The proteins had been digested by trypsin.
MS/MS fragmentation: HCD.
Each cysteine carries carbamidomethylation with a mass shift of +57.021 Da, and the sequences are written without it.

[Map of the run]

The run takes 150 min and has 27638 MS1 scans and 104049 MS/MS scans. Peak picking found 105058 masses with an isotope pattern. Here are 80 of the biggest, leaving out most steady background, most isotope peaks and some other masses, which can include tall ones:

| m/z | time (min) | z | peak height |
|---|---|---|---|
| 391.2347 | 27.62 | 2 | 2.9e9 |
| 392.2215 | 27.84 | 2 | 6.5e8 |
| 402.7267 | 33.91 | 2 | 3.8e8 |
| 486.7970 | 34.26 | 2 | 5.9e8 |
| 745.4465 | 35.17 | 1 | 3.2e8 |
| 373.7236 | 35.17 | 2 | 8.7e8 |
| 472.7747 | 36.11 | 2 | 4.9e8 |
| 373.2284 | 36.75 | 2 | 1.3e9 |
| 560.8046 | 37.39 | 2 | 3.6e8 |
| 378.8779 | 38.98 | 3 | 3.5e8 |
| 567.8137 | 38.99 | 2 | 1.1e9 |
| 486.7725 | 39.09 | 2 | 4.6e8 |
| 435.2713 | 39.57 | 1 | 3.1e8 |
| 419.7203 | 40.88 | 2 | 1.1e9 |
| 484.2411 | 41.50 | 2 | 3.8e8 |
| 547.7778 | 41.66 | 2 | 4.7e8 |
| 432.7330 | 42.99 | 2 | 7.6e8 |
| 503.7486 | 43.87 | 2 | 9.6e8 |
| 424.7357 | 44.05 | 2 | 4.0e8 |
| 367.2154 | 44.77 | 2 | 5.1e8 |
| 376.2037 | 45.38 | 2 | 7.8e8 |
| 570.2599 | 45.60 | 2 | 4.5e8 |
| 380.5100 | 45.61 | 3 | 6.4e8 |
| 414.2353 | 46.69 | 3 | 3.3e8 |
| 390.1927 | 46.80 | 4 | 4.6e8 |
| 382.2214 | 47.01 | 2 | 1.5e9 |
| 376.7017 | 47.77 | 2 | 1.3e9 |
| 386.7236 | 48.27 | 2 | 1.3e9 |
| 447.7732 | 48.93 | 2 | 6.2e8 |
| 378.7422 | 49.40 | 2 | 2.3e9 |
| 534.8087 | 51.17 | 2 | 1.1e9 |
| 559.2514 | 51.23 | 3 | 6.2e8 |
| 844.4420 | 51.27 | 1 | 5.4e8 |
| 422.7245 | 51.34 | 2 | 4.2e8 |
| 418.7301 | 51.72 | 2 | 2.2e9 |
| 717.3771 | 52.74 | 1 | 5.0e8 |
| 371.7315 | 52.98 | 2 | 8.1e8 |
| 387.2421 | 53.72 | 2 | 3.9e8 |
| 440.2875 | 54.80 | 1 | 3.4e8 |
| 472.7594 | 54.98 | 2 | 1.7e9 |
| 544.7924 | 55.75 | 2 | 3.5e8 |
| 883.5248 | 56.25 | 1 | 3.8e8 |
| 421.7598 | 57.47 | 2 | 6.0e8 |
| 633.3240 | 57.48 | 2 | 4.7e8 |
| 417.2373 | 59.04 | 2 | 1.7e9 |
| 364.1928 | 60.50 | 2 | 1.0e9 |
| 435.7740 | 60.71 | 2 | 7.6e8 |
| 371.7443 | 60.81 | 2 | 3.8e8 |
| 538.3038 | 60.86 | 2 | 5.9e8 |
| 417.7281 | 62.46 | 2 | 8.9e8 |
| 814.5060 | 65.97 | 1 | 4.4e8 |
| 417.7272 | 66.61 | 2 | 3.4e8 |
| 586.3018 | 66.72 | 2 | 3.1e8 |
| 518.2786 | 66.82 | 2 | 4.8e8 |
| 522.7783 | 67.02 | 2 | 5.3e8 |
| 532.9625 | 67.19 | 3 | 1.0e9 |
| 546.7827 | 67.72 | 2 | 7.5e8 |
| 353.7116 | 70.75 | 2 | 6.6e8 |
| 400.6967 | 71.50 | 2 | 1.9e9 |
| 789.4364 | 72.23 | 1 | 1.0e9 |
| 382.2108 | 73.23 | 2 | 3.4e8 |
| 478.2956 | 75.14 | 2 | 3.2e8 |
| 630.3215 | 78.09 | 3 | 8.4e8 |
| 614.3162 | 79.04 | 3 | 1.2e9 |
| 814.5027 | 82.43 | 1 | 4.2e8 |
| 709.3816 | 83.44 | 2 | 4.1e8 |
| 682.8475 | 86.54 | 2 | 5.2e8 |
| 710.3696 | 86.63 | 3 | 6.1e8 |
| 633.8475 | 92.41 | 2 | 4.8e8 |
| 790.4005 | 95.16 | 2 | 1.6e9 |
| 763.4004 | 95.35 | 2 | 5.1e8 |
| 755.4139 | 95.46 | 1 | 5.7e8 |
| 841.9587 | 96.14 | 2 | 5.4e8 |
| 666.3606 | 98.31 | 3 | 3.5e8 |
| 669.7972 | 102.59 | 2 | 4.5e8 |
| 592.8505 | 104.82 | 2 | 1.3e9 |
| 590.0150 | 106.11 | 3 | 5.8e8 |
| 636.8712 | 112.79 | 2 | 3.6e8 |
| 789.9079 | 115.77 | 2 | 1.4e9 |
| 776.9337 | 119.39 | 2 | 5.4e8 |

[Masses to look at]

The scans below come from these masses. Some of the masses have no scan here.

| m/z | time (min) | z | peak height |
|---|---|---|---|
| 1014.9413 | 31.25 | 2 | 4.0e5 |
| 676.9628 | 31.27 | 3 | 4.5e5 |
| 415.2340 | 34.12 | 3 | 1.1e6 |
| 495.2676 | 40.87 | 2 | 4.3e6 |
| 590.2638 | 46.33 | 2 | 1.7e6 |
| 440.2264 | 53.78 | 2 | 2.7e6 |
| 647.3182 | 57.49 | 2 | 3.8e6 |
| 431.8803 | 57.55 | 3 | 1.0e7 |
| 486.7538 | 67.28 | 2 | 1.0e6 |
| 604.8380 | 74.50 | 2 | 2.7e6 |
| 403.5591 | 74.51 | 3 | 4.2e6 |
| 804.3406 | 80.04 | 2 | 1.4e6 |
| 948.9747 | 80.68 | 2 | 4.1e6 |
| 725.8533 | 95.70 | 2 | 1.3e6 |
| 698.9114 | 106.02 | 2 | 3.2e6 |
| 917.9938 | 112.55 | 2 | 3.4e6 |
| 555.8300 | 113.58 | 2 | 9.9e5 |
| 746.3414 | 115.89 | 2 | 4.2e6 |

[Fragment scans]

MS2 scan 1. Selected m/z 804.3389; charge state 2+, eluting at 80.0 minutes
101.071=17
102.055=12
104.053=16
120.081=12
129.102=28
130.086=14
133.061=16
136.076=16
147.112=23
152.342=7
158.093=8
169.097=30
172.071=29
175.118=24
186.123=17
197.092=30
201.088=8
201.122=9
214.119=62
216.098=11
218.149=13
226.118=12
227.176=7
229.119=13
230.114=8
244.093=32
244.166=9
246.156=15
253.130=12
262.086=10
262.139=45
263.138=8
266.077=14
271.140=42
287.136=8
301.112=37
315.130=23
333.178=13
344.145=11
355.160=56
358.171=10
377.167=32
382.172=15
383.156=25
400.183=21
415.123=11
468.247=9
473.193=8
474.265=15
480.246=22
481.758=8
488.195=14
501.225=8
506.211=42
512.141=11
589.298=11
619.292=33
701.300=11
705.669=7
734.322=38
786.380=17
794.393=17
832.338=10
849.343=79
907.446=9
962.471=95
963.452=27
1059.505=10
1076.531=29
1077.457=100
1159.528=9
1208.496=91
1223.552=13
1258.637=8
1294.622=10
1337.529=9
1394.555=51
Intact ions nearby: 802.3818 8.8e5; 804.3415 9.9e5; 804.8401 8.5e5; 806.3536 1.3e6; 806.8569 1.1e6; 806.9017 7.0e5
Putative IDs:
1. VNGEMDIDDIEDDK, probability 99%
Peak assignments: 102.055 is immonium E, 104.053 is immonium M, 129.102 is y1-18, 130.086 is y1-17, 147.112 is y1, 172.071 is internal NG, 186.123 is a2, 197.092 is b2-17, 201.122 is internal DI-28, 214.119 is b2, 229.119 is internal DI, 253.130 is b3-18, 262.139 is y2, 271.140 is b3, 301.112 is internal NGE, 344.145 is internal DID, 377.167 is y3, 382.172 is b4-18, 383.156 is b4-17, 400.183 is b4, 488.195 is y4-18, 506.211 is y4, 619.292 is y5, 734.322 is y6, 849.343 is y7, 1077.457 is y9, 1208.496 is y10, 1337.529 is y11, 1394.555 is y12

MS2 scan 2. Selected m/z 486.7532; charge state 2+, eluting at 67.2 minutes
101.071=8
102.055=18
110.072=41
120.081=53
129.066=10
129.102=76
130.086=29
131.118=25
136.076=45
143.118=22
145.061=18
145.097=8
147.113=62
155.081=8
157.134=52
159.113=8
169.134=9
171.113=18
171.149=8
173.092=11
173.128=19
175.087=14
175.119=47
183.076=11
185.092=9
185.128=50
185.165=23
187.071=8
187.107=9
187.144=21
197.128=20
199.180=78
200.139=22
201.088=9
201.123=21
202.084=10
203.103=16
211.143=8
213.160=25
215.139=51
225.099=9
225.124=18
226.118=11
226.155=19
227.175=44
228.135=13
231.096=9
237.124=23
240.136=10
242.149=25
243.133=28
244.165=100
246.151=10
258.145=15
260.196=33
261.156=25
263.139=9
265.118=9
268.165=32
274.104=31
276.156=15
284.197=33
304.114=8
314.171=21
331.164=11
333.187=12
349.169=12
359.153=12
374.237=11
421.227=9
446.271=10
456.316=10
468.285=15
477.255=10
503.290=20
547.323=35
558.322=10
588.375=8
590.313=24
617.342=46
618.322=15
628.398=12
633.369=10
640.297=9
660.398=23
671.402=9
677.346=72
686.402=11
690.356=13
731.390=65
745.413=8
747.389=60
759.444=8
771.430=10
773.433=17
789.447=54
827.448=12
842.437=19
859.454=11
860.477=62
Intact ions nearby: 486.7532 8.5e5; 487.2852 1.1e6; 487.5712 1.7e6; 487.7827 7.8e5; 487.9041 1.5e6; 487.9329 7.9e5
Putative IDs:
1. [Gln->pyro-Glu]-QAISSELNK, probability 90%
Peak assignments: 101.071 is immonium Q, 102.055 is immonium E, 129.102 is y1-18, 130.086 is y1-17, 147.113 is y1, 155.081 is a2, 183.076 is b2, 261.156 is y2, 268.165 is a3, 374.237 is y3, 590.313 is y5, 677.346 is y6

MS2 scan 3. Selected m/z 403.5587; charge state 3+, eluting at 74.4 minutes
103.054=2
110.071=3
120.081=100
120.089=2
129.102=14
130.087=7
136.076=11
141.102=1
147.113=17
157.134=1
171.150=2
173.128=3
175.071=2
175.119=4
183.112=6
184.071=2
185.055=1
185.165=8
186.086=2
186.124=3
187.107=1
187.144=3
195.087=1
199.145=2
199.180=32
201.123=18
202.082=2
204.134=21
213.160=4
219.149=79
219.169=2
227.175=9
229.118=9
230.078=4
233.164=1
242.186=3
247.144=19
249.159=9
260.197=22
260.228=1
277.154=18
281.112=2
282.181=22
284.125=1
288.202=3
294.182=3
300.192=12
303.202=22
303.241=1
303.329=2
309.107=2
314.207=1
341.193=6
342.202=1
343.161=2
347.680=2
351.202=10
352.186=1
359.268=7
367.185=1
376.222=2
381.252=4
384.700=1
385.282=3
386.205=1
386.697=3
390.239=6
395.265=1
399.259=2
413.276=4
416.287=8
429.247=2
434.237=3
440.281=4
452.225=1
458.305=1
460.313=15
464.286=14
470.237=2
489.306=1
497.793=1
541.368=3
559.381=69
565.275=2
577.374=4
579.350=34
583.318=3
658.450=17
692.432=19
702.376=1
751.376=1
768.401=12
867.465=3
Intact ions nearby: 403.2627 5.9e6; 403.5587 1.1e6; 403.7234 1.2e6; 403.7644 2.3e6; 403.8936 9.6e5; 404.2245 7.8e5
Putative IDs:
1. LDLVGQLEHGK, probability 90%
Peak assignments: 110.071 is immonium H, 129.102 is y1-18, 130.087 is y1-17, 147.113 is y1, 186.124 is y2-18, 187.107 is y2-17, 201.123 is a2, 204.134 is y2, 229.118 is b2, 314.207 is a3, 341.193 is y3, 342.202 is b3, 347.680 is y6-17^2, 384.700 is y7^2, 434.237 is y8^2, 452.225 is y4-18, 470.237 is y4, 583.318 is y5, 751.376 is y7-17, 768.401 is y7, 867.465 is y8

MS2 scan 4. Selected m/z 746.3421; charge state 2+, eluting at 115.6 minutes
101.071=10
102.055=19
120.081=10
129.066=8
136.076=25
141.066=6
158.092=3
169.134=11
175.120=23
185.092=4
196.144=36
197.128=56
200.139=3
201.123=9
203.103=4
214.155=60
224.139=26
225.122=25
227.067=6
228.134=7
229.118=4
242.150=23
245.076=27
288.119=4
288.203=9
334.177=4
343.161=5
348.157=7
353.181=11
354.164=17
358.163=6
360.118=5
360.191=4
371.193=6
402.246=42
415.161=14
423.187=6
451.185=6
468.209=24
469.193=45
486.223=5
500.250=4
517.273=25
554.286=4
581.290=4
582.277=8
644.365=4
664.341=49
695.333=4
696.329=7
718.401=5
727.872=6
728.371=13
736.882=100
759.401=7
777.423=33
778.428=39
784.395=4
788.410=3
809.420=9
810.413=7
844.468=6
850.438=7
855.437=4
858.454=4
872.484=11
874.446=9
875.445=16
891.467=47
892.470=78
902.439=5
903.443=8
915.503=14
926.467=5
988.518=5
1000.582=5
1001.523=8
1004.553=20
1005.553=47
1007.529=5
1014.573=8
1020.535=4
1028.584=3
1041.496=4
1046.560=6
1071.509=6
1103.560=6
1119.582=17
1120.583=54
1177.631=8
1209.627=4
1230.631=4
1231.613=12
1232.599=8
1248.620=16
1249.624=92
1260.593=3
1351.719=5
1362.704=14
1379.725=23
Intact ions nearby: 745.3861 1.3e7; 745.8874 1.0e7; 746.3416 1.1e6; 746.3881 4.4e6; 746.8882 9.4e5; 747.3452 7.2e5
Putative IDs:
1. TADYDAAISDFFR, probability 55%
Peak assignments: 120.081 is immonium F, 136.076 is immonium Y, 158.092 is y1-17, 175.120 is y1, 288.119 is b3, 423.187 is a4, 451.185 is b4, 784.395 is y6, 855.437 is y7, 926.467 is y8, 1041.496 is y9

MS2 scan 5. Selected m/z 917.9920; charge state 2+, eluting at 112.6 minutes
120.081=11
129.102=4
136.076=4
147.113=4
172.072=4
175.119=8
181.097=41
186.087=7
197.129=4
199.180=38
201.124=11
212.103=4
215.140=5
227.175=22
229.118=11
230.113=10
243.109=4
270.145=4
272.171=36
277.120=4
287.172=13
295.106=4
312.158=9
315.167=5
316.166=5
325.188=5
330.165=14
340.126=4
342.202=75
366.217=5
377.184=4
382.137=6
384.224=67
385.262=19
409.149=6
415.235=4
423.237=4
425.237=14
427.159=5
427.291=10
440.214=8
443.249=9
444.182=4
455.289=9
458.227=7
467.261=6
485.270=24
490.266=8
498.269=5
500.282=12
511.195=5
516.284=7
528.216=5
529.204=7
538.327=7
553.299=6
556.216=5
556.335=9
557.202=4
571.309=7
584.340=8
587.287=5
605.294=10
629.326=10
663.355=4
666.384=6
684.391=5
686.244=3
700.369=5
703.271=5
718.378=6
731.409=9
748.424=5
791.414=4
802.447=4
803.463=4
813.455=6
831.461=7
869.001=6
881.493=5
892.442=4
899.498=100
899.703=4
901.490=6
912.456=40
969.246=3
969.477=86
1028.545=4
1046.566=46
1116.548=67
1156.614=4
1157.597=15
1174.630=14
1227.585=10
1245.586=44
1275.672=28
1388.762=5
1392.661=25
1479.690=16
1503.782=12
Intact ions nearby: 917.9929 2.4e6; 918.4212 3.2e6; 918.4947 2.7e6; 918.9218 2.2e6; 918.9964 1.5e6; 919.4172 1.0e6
Putative IDs: none found

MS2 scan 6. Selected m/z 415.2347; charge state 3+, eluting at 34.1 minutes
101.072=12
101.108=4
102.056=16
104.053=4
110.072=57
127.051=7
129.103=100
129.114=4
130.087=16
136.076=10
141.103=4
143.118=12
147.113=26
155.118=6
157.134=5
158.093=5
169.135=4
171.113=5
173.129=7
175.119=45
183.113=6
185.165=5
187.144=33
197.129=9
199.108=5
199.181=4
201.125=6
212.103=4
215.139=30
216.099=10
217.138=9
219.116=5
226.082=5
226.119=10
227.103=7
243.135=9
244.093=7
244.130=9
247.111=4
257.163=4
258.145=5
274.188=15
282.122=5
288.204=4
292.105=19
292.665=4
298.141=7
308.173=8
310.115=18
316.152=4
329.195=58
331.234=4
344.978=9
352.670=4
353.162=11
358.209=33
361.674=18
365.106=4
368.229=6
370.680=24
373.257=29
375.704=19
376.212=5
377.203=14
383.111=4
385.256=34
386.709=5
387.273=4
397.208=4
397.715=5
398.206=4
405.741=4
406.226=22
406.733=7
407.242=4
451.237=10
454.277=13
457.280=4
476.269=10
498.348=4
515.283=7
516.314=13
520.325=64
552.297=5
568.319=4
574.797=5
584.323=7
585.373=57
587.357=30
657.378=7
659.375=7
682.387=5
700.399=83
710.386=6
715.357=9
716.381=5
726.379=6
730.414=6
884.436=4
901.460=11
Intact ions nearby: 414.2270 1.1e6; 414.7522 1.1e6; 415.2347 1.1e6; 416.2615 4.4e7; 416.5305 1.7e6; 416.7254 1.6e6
Putative IDs:
1. TLKPAEQVTEK, probability 99%
Peak assignments: 101.072 is immonium Q, 101.108 is immonium K, 102.056 is immonium E, 129.103 is y1-18, 130.087 is y1-17, 147.113 is y1, 187.144 is a2, 197.129 is b2-18, 215.139 is b2, 258.145 is y2-18, 375.704 is b7-18^2, 377.203 is y3, 451.237 is y8^2, 476.269 is y4, 515.283 is y9^2, 715.357 is y6-18, 884.436 is y8-17, 901.460 is y8

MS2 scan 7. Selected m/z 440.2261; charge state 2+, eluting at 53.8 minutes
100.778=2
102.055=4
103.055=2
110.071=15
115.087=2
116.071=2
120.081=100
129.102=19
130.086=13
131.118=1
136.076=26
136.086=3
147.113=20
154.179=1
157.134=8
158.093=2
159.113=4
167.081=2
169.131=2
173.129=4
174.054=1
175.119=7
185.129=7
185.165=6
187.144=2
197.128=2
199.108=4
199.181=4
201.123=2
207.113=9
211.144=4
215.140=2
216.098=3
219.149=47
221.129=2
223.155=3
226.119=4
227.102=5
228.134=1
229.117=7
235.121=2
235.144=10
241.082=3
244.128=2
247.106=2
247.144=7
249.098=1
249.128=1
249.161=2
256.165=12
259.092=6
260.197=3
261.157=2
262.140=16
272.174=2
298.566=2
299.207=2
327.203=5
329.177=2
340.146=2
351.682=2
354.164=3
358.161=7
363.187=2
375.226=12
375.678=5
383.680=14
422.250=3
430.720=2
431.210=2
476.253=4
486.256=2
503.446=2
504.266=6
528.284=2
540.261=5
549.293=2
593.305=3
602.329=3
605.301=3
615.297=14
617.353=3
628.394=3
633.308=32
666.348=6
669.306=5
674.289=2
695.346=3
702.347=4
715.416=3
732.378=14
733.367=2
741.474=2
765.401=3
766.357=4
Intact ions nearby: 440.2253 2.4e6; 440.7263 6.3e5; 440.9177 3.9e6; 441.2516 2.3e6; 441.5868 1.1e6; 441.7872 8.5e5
Putative IDs:
1. FVEELDK, probability 99%
Peak assignments: 102.055 is immonium E, 120.081 is immonium F, 129.102 is y1-18, 130.086 is y1-17, 147.113 is y1, 201.123 is internal VE-28, 219.149 is a2, 229.117 is internal VE, 241.082 is internal EE-18, 244.128 is y2-18, 247.144 is b2, 259.092 is internal EE, 262.140 is y2, 358.161 is internal VEE, 375.226 is y3, 486.256 is y4-18, 504.266 is y4, 615.297 is y5-18, 633.308 is y5, 732.378 is y6

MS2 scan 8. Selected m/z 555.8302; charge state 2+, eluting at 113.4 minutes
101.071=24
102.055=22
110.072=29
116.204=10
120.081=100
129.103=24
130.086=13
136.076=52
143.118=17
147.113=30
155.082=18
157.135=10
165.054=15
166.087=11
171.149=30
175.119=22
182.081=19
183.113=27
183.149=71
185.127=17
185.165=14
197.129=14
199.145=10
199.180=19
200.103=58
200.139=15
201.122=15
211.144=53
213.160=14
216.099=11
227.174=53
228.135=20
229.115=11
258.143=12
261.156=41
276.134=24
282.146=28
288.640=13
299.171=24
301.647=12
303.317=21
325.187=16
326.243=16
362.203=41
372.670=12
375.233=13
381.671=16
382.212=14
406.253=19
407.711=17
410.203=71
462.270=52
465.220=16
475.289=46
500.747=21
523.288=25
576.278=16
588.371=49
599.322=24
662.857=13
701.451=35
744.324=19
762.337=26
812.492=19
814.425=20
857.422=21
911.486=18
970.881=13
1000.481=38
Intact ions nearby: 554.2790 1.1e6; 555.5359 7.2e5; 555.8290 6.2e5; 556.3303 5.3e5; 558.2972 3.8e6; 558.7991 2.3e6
Putative IDs:
1. [Gln->pyro-Glu]-QVAQLLLTNK, probability 99%
Peak assignments: 101.071 is immonium Q, 129.103 is y1-18, 130.086 is y1-17, 147.113 is y1, 183.113 is a2, 261.156 is y2, 282.146 is b3, 299.171 is internal VAQ, 362.203 is y3, 406.253 is y7-18^2, 410.203 is b4, 475.289 is y4, 523.288 is b5, 588.371 is y5, 701.451 is y6, 812.492 is y7-17

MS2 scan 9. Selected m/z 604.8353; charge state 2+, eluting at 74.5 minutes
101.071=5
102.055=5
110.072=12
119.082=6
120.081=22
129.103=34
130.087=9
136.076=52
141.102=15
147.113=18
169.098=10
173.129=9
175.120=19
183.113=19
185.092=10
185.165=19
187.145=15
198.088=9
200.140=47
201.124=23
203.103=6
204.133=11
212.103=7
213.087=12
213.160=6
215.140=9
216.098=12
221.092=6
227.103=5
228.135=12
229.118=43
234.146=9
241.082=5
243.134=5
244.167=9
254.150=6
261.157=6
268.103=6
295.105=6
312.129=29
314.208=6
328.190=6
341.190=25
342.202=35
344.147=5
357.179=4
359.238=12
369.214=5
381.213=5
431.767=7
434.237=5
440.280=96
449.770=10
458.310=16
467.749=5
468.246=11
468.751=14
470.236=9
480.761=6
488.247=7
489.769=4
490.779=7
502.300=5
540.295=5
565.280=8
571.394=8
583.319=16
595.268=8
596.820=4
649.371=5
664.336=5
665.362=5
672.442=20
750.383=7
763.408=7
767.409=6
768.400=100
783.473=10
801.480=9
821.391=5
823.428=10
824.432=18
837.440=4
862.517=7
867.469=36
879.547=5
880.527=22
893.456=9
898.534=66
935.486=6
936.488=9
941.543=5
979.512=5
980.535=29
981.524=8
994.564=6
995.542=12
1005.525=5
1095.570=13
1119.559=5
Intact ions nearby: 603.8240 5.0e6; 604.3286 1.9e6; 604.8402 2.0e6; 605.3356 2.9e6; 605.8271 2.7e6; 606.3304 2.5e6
Same neutral mass as scan 3, in a different charge state and at about the same time. Recurring here: scan 3's y1, y2, y3, y4, y5, y7, y8 and y8^2.
Putative IDs:
1. LDLVGQLEHGK, probability 99%
Peak assignments: 101.071 is immonium Q, 102.055 is immonium E, 110.072 is immonium H, 129.103 is y1-18, 130.087 is y1-17, 147.113 is y1, 201.124 is a2, 204.133 is y2, 229.118 is b2, 314.208 is a3, 341.190 is y3, 342.202 is b3, 434.237 is y8^2, 470.236 is y4, 490.779 is y9^2, 583.319 is y5, 750.383 is y7-18, 768.400 is y7, 867.469 is y8, 980.535 is y9, 1005.525 is b9, 1095.570 is y10

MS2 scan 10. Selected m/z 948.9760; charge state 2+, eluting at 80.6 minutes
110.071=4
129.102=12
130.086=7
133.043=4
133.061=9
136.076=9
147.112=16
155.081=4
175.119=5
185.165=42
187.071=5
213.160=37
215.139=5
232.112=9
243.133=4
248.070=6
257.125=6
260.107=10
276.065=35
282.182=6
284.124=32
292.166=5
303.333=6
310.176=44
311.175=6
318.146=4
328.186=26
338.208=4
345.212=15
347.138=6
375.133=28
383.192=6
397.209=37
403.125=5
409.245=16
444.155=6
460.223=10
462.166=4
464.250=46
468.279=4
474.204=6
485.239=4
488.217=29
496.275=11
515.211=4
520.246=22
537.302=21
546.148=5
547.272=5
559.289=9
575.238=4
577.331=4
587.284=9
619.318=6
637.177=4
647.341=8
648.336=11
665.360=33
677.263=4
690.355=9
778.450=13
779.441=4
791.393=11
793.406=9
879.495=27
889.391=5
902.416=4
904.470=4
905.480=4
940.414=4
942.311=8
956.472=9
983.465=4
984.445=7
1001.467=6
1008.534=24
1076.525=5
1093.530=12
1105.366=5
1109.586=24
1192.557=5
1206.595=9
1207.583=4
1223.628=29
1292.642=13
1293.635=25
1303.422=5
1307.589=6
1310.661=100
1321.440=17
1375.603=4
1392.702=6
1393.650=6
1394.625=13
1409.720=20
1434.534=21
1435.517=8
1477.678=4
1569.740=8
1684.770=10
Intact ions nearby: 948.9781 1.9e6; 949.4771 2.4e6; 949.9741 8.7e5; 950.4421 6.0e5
Putative IDs:
1. LVDCVSNTETIQQVYK, probability 99%
Peak assignments: 129.102 is y1-18, 130.086 is y1-17, 133.043 is immonium C(cam), 136.076 is immonium Y, 147.112 is y1, 185.165 is a2, 213.160 is b2, 215.139 is internal TI, 232.112 is internal CV-28, 248.070 is internal DC-28, 257.125 is internal QQ, 260.107 is internal CV, 276.065 is internal DC, 292.166 is y2-18, 310.176 is y2, 328.186 is b3, 347.138 is internal CVS, 375.133 is internal VDC, 409.245 is y3, 460.223 is a4, 462.166 is internal DCVS, 474.204 is internal VDCV, 488.217 is b4, 537.302 is y4, 559.289 is a5, 587.284 is b5, 648.336 is y5-17, 665.360 is y5, 778.450 is y6, 879.495 is y7, 1008.534 is y8, 1109.586 is y9, 1206.595 is y10-17, 1223.628 is y10, 1292.642 is y11-18, 1293.635 is y11-17, 1310.661 is y11, 1392.702 is y12-17, 1409.720 is y12, 1569.740 is y13, 1684.770 is y14

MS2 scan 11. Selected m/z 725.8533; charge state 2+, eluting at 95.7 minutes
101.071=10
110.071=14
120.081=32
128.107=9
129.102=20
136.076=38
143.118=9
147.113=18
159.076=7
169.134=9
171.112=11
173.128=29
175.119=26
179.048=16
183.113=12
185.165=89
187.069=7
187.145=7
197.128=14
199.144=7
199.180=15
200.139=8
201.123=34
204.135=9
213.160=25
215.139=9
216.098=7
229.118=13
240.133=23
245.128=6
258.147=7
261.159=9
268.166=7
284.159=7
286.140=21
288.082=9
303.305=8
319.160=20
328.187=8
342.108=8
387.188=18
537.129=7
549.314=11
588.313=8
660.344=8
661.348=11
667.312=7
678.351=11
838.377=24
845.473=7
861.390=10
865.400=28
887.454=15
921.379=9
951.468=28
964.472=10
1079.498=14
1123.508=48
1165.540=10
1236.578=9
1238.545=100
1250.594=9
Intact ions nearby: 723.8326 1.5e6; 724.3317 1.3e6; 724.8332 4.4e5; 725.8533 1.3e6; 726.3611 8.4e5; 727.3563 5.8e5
Putative IDs:
1. VIDGDLCENFLR, probability 99%
Peak assignments: 120.081 is immonium F, 175.119 is y1, 185.165 is a2, 201.123 is internal ID-28, 213.160 is b2, 229.118 is internal ID, 261.159 is internal FL, 286.140 is internal IDG, 288.082 is internal DGD, 328.187 is b3, 549.314 is y4, 660.344 is y5-18, 667.312 is y11-18^2, 678.351 is y5, 838.377 is y6, 951.468 is y7, 1123.508 is y9, 1238.545 is y10

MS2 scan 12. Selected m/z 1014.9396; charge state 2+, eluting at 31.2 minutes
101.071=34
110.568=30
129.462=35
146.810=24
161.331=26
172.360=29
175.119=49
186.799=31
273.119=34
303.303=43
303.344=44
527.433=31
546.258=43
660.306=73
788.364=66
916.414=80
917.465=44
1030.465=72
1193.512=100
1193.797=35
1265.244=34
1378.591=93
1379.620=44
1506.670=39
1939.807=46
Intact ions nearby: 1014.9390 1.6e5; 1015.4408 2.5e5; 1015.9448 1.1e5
Putative IDs:
1. YSSGQQGQYNQQNNQER, probability 99%
Peak assignments: 101.071 is immonium Q, 175.119 is y1, 273.119 is internal SGQ, 546.258 is y4, 660.306 is y5, 788.364 is y6, 916.414 is y7, 1030.465 is y8, 1193.512 is y9, 1378.591 is y11, 1506.670 is y12

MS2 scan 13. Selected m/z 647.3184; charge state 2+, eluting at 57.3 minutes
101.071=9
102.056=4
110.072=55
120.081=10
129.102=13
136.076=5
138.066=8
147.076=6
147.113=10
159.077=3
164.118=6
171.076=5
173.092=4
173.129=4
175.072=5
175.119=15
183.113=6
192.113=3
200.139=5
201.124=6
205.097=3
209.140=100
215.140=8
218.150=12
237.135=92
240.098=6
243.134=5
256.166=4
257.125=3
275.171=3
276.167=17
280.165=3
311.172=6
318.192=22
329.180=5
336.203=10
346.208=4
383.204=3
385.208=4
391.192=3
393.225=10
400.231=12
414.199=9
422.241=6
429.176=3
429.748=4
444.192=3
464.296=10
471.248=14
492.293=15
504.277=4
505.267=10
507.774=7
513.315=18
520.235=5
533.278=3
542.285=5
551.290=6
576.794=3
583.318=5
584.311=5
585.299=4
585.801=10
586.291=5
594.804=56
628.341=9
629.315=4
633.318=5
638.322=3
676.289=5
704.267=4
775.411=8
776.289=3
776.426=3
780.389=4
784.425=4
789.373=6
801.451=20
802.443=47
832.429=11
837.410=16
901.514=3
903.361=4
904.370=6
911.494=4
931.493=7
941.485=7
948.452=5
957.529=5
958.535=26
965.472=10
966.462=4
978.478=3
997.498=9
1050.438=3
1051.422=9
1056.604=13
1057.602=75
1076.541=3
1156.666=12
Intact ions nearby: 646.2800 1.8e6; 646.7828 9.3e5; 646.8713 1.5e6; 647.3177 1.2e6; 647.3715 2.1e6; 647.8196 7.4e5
Putative IDs:
1. VTQQGFIEDTR, probability 90%
Peak assignments: 101.071 is immonium Q, 102.056 is immonium E, 120.081 is immonium F, 173.129 is a2, 175.119 is y1, 183.113 is b2-18, 201.124 is b2, 276.167 is y2, 311.172 is b3-18, 329.180 is b3, 391.192 is y3, 520.235 is y4, 633.318 is y5, 638.322 is precursor-18^2, 780.389 is y6, 837.410 is y7, 948.452 is y8-17, 965.472 is y8

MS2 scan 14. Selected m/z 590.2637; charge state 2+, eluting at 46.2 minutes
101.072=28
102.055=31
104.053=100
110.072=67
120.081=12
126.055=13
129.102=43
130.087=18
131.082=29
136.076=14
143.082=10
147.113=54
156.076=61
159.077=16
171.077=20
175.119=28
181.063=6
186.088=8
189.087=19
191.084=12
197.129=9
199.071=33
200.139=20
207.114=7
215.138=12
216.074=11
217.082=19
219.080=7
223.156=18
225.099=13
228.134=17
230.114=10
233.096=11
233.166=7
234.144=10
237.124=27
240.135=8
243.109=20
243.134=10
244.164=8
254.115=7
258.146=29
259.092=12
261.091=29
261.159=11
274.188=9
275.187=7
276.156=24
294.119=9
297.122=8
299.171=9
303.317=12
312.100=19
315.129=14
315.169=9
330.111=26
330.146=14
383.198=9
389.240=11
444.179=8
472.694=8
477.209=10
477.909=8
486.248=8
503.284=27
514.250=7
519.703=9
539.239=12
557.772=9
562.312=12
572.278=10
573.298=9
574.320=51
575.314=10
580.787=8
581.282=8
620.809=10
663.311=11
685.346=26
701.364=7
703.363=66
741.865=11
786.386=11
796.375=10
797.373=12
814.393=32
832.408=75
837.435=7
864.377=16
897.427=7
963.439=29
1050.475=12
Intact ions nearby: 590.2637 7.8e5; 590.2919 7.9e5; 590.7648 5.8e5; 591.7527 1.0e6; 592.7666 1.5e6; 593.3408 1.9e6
Putative IDs:
1. ESMEEANLEK, probability 99%
Peak assignments: 102.055 is a1, 104.053 is immonium M, 129.102 is y1-18, 130.087 is y1-17, 147.113 is y1, 186.088 is internal AN, 189.087 is a2, 191.084 is internal SM-28, 199.071 is b2-18, 200.139 is internal NL-28, 215.138 is internal LE-28, 217.082 is b2, 219.080 is internal SM, 228.134 is internal NL, 233.096 is internal ME-28, 243.134 is internal LE, 258.146 is y2-18, 259.092 is internal EE, 261.091 is internal ME, 276.156 is y2, 299.171 is internal ANL, 315.129 is internal EAN, 330.111 is b3-18, 389.240 is y3, 503.284 is y4, 574.320 is y5, 685.346 is y6-18, 703.363 is y6, 814.393 is y7-18, 832.408 is y7, 963.439 is y8, 1050.475 is y9

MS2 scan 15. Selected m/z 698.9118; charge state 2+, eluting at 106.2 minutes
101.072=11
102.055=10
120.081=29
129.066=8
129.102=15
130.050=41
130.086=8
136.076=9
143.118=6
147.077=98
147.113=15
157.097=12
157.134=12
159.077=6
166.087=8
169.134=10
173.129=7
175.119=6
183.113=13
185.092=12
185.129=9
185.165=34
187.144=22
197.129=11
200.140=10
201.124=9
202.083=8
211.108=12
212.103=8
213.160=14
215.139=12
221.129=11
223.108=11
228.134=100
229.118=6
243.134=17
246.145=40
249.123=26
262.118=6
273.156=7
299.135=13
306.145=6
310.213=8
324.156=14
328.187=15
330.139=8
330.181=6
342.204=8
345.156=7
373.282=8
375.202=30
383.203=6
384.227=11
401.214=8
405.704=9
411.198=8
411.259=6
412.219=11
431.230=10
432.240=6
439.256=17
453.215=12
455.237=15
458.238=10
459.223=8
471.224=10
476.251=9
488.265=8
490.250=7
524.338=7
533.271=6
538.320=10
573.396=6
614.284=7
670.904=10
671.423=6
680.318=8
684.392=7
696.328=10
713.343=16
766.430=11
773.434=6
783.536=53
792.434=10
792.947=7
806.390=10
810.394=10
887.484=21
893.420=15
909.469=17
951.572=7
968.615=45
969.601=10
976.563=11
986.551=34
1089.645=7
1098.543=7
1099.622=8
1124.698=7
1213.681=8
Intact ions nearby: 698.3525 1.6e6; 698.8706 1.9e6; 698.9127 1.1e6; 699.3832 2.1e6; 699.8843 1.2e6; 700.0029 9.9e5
Putative IDs:
1. GASGGVGQPLSLLLK, probability 90%
Peak assignments: 101.072 is a2, 129.066 is b2, 129.102 is y1-18, 130.086 is y1-17, 147.113 is y1, 330.139 is b5, 373.282 is y3, 411.198 is b6-18, 573.396 is y5, 614.284 is b8, 783.536 is y7, 951.572 is y9-17, 968.615 is y9, 1124.698 is y11

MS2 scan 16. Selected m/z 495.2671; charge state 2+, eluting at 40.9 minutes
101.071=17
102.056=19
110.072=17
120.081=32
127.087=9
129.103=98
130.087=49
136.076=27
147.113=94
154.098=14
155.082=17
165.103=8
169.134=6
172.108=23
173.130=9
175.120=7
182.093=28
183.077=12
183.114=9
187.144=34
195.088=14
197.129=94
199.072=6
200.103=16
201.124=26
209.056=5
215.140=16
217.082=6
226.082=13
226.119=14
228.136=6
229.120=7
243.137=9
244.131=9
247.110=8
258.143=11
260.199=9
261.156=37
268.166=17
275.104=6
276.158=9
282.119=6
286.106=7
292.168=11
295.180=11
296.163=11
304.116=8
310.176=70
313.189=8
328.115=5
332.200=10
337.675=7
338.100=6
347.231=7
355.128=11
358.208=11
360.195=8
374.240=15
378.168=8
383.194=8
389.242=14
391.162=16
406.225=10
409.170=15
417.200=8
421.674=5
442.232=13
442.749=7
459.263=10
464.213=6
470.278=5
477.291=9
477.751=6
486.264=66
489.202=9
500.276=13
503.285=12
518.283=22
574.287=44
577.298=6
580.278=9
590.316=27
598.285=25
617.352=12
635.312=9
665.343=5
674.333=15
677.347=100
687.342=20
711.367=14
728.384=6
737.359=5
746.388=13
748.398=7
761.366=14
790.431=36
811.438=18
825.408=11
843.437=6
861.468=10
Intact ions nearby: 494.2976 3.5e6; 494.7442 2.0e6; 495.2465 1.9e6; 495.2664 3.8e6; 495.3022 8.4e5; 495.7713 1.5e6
Compared with scan 2, this peptide measures about 17.03 Da heavier. Recurring here: that scan's y1, y2, y3, y5 and y6. Moved by the same mass: that scan's b2 to 200.103.
Putative IDs:
1. QAISSELNK, probability 99%
Peak assignments: 101.071 is a1, 102.056 is immonium E, 129.103 is y1-18, 130.087 is y1-17, 147.113 is y1, 172.108 is a2, 182.093 is b2-18, 183.077 is b2-17, 200.103 is b2, 243.137 is y4-18^2, 244.131 is y2-17, 261.156 is y2, 286.106 is internal SSE-18, 295.180 is b3-18, 296.163 is b3-17, 304.116 is internal SSE, 313.189 is b3, 374.240 is y3, 383.194 is b4-17, 417.200 is internal ISSE, 486.264 is precursor-18^2, 503.285 is y4, 590.316 is y5, 598.285 is b6-18, 677.347 is y6, 711.367 is b7-18, 790.431 is y7, 825.408 is b8-18, 861.468 is y8

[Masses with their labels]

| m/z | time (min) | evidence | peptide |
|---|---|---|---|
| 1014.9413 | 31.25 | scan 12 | YSSGQQGQYNQQNNQER |
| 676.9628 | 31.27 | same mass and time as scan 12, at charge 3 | YSSGQQGQYNQQNNQER |
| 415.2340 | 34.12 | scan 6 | TLKPAEQVTEK |
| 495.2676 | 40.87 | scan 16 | QAISSELNK |
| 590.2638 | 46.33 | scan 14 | ESMEEANLEK |
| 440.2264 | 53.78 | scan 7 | FVEELDK |
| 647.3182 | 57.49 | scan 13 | VTQQGFIEDTR |
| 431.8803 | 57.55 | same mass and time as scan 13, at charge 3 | VTQQGFIEDTR |
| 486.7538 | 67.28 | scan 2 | [Gln->pyro-Glu]-QAISSELNK |
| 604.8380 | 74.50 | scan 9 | LDLVGQLEHGK |
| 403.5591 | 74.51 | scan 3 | LDLVGQLEHGK |
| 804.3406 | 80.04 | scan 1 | VNGEMDIDDIEDDK |
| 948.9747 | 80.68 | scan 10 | LVDCVSNTETIQQVYK |
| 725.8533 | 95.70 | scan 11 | VIDGDLCENFLR |
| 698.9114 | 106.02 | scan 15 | GASGGVGQPLSLLLK |
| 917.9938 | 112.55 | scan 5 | unassigned |
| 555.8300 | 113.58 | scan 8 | [Gln->pyro-Glu]-QVAQLLLTNK |
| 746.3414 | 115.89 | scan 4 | TADYDAAISDFFR (uncertain) |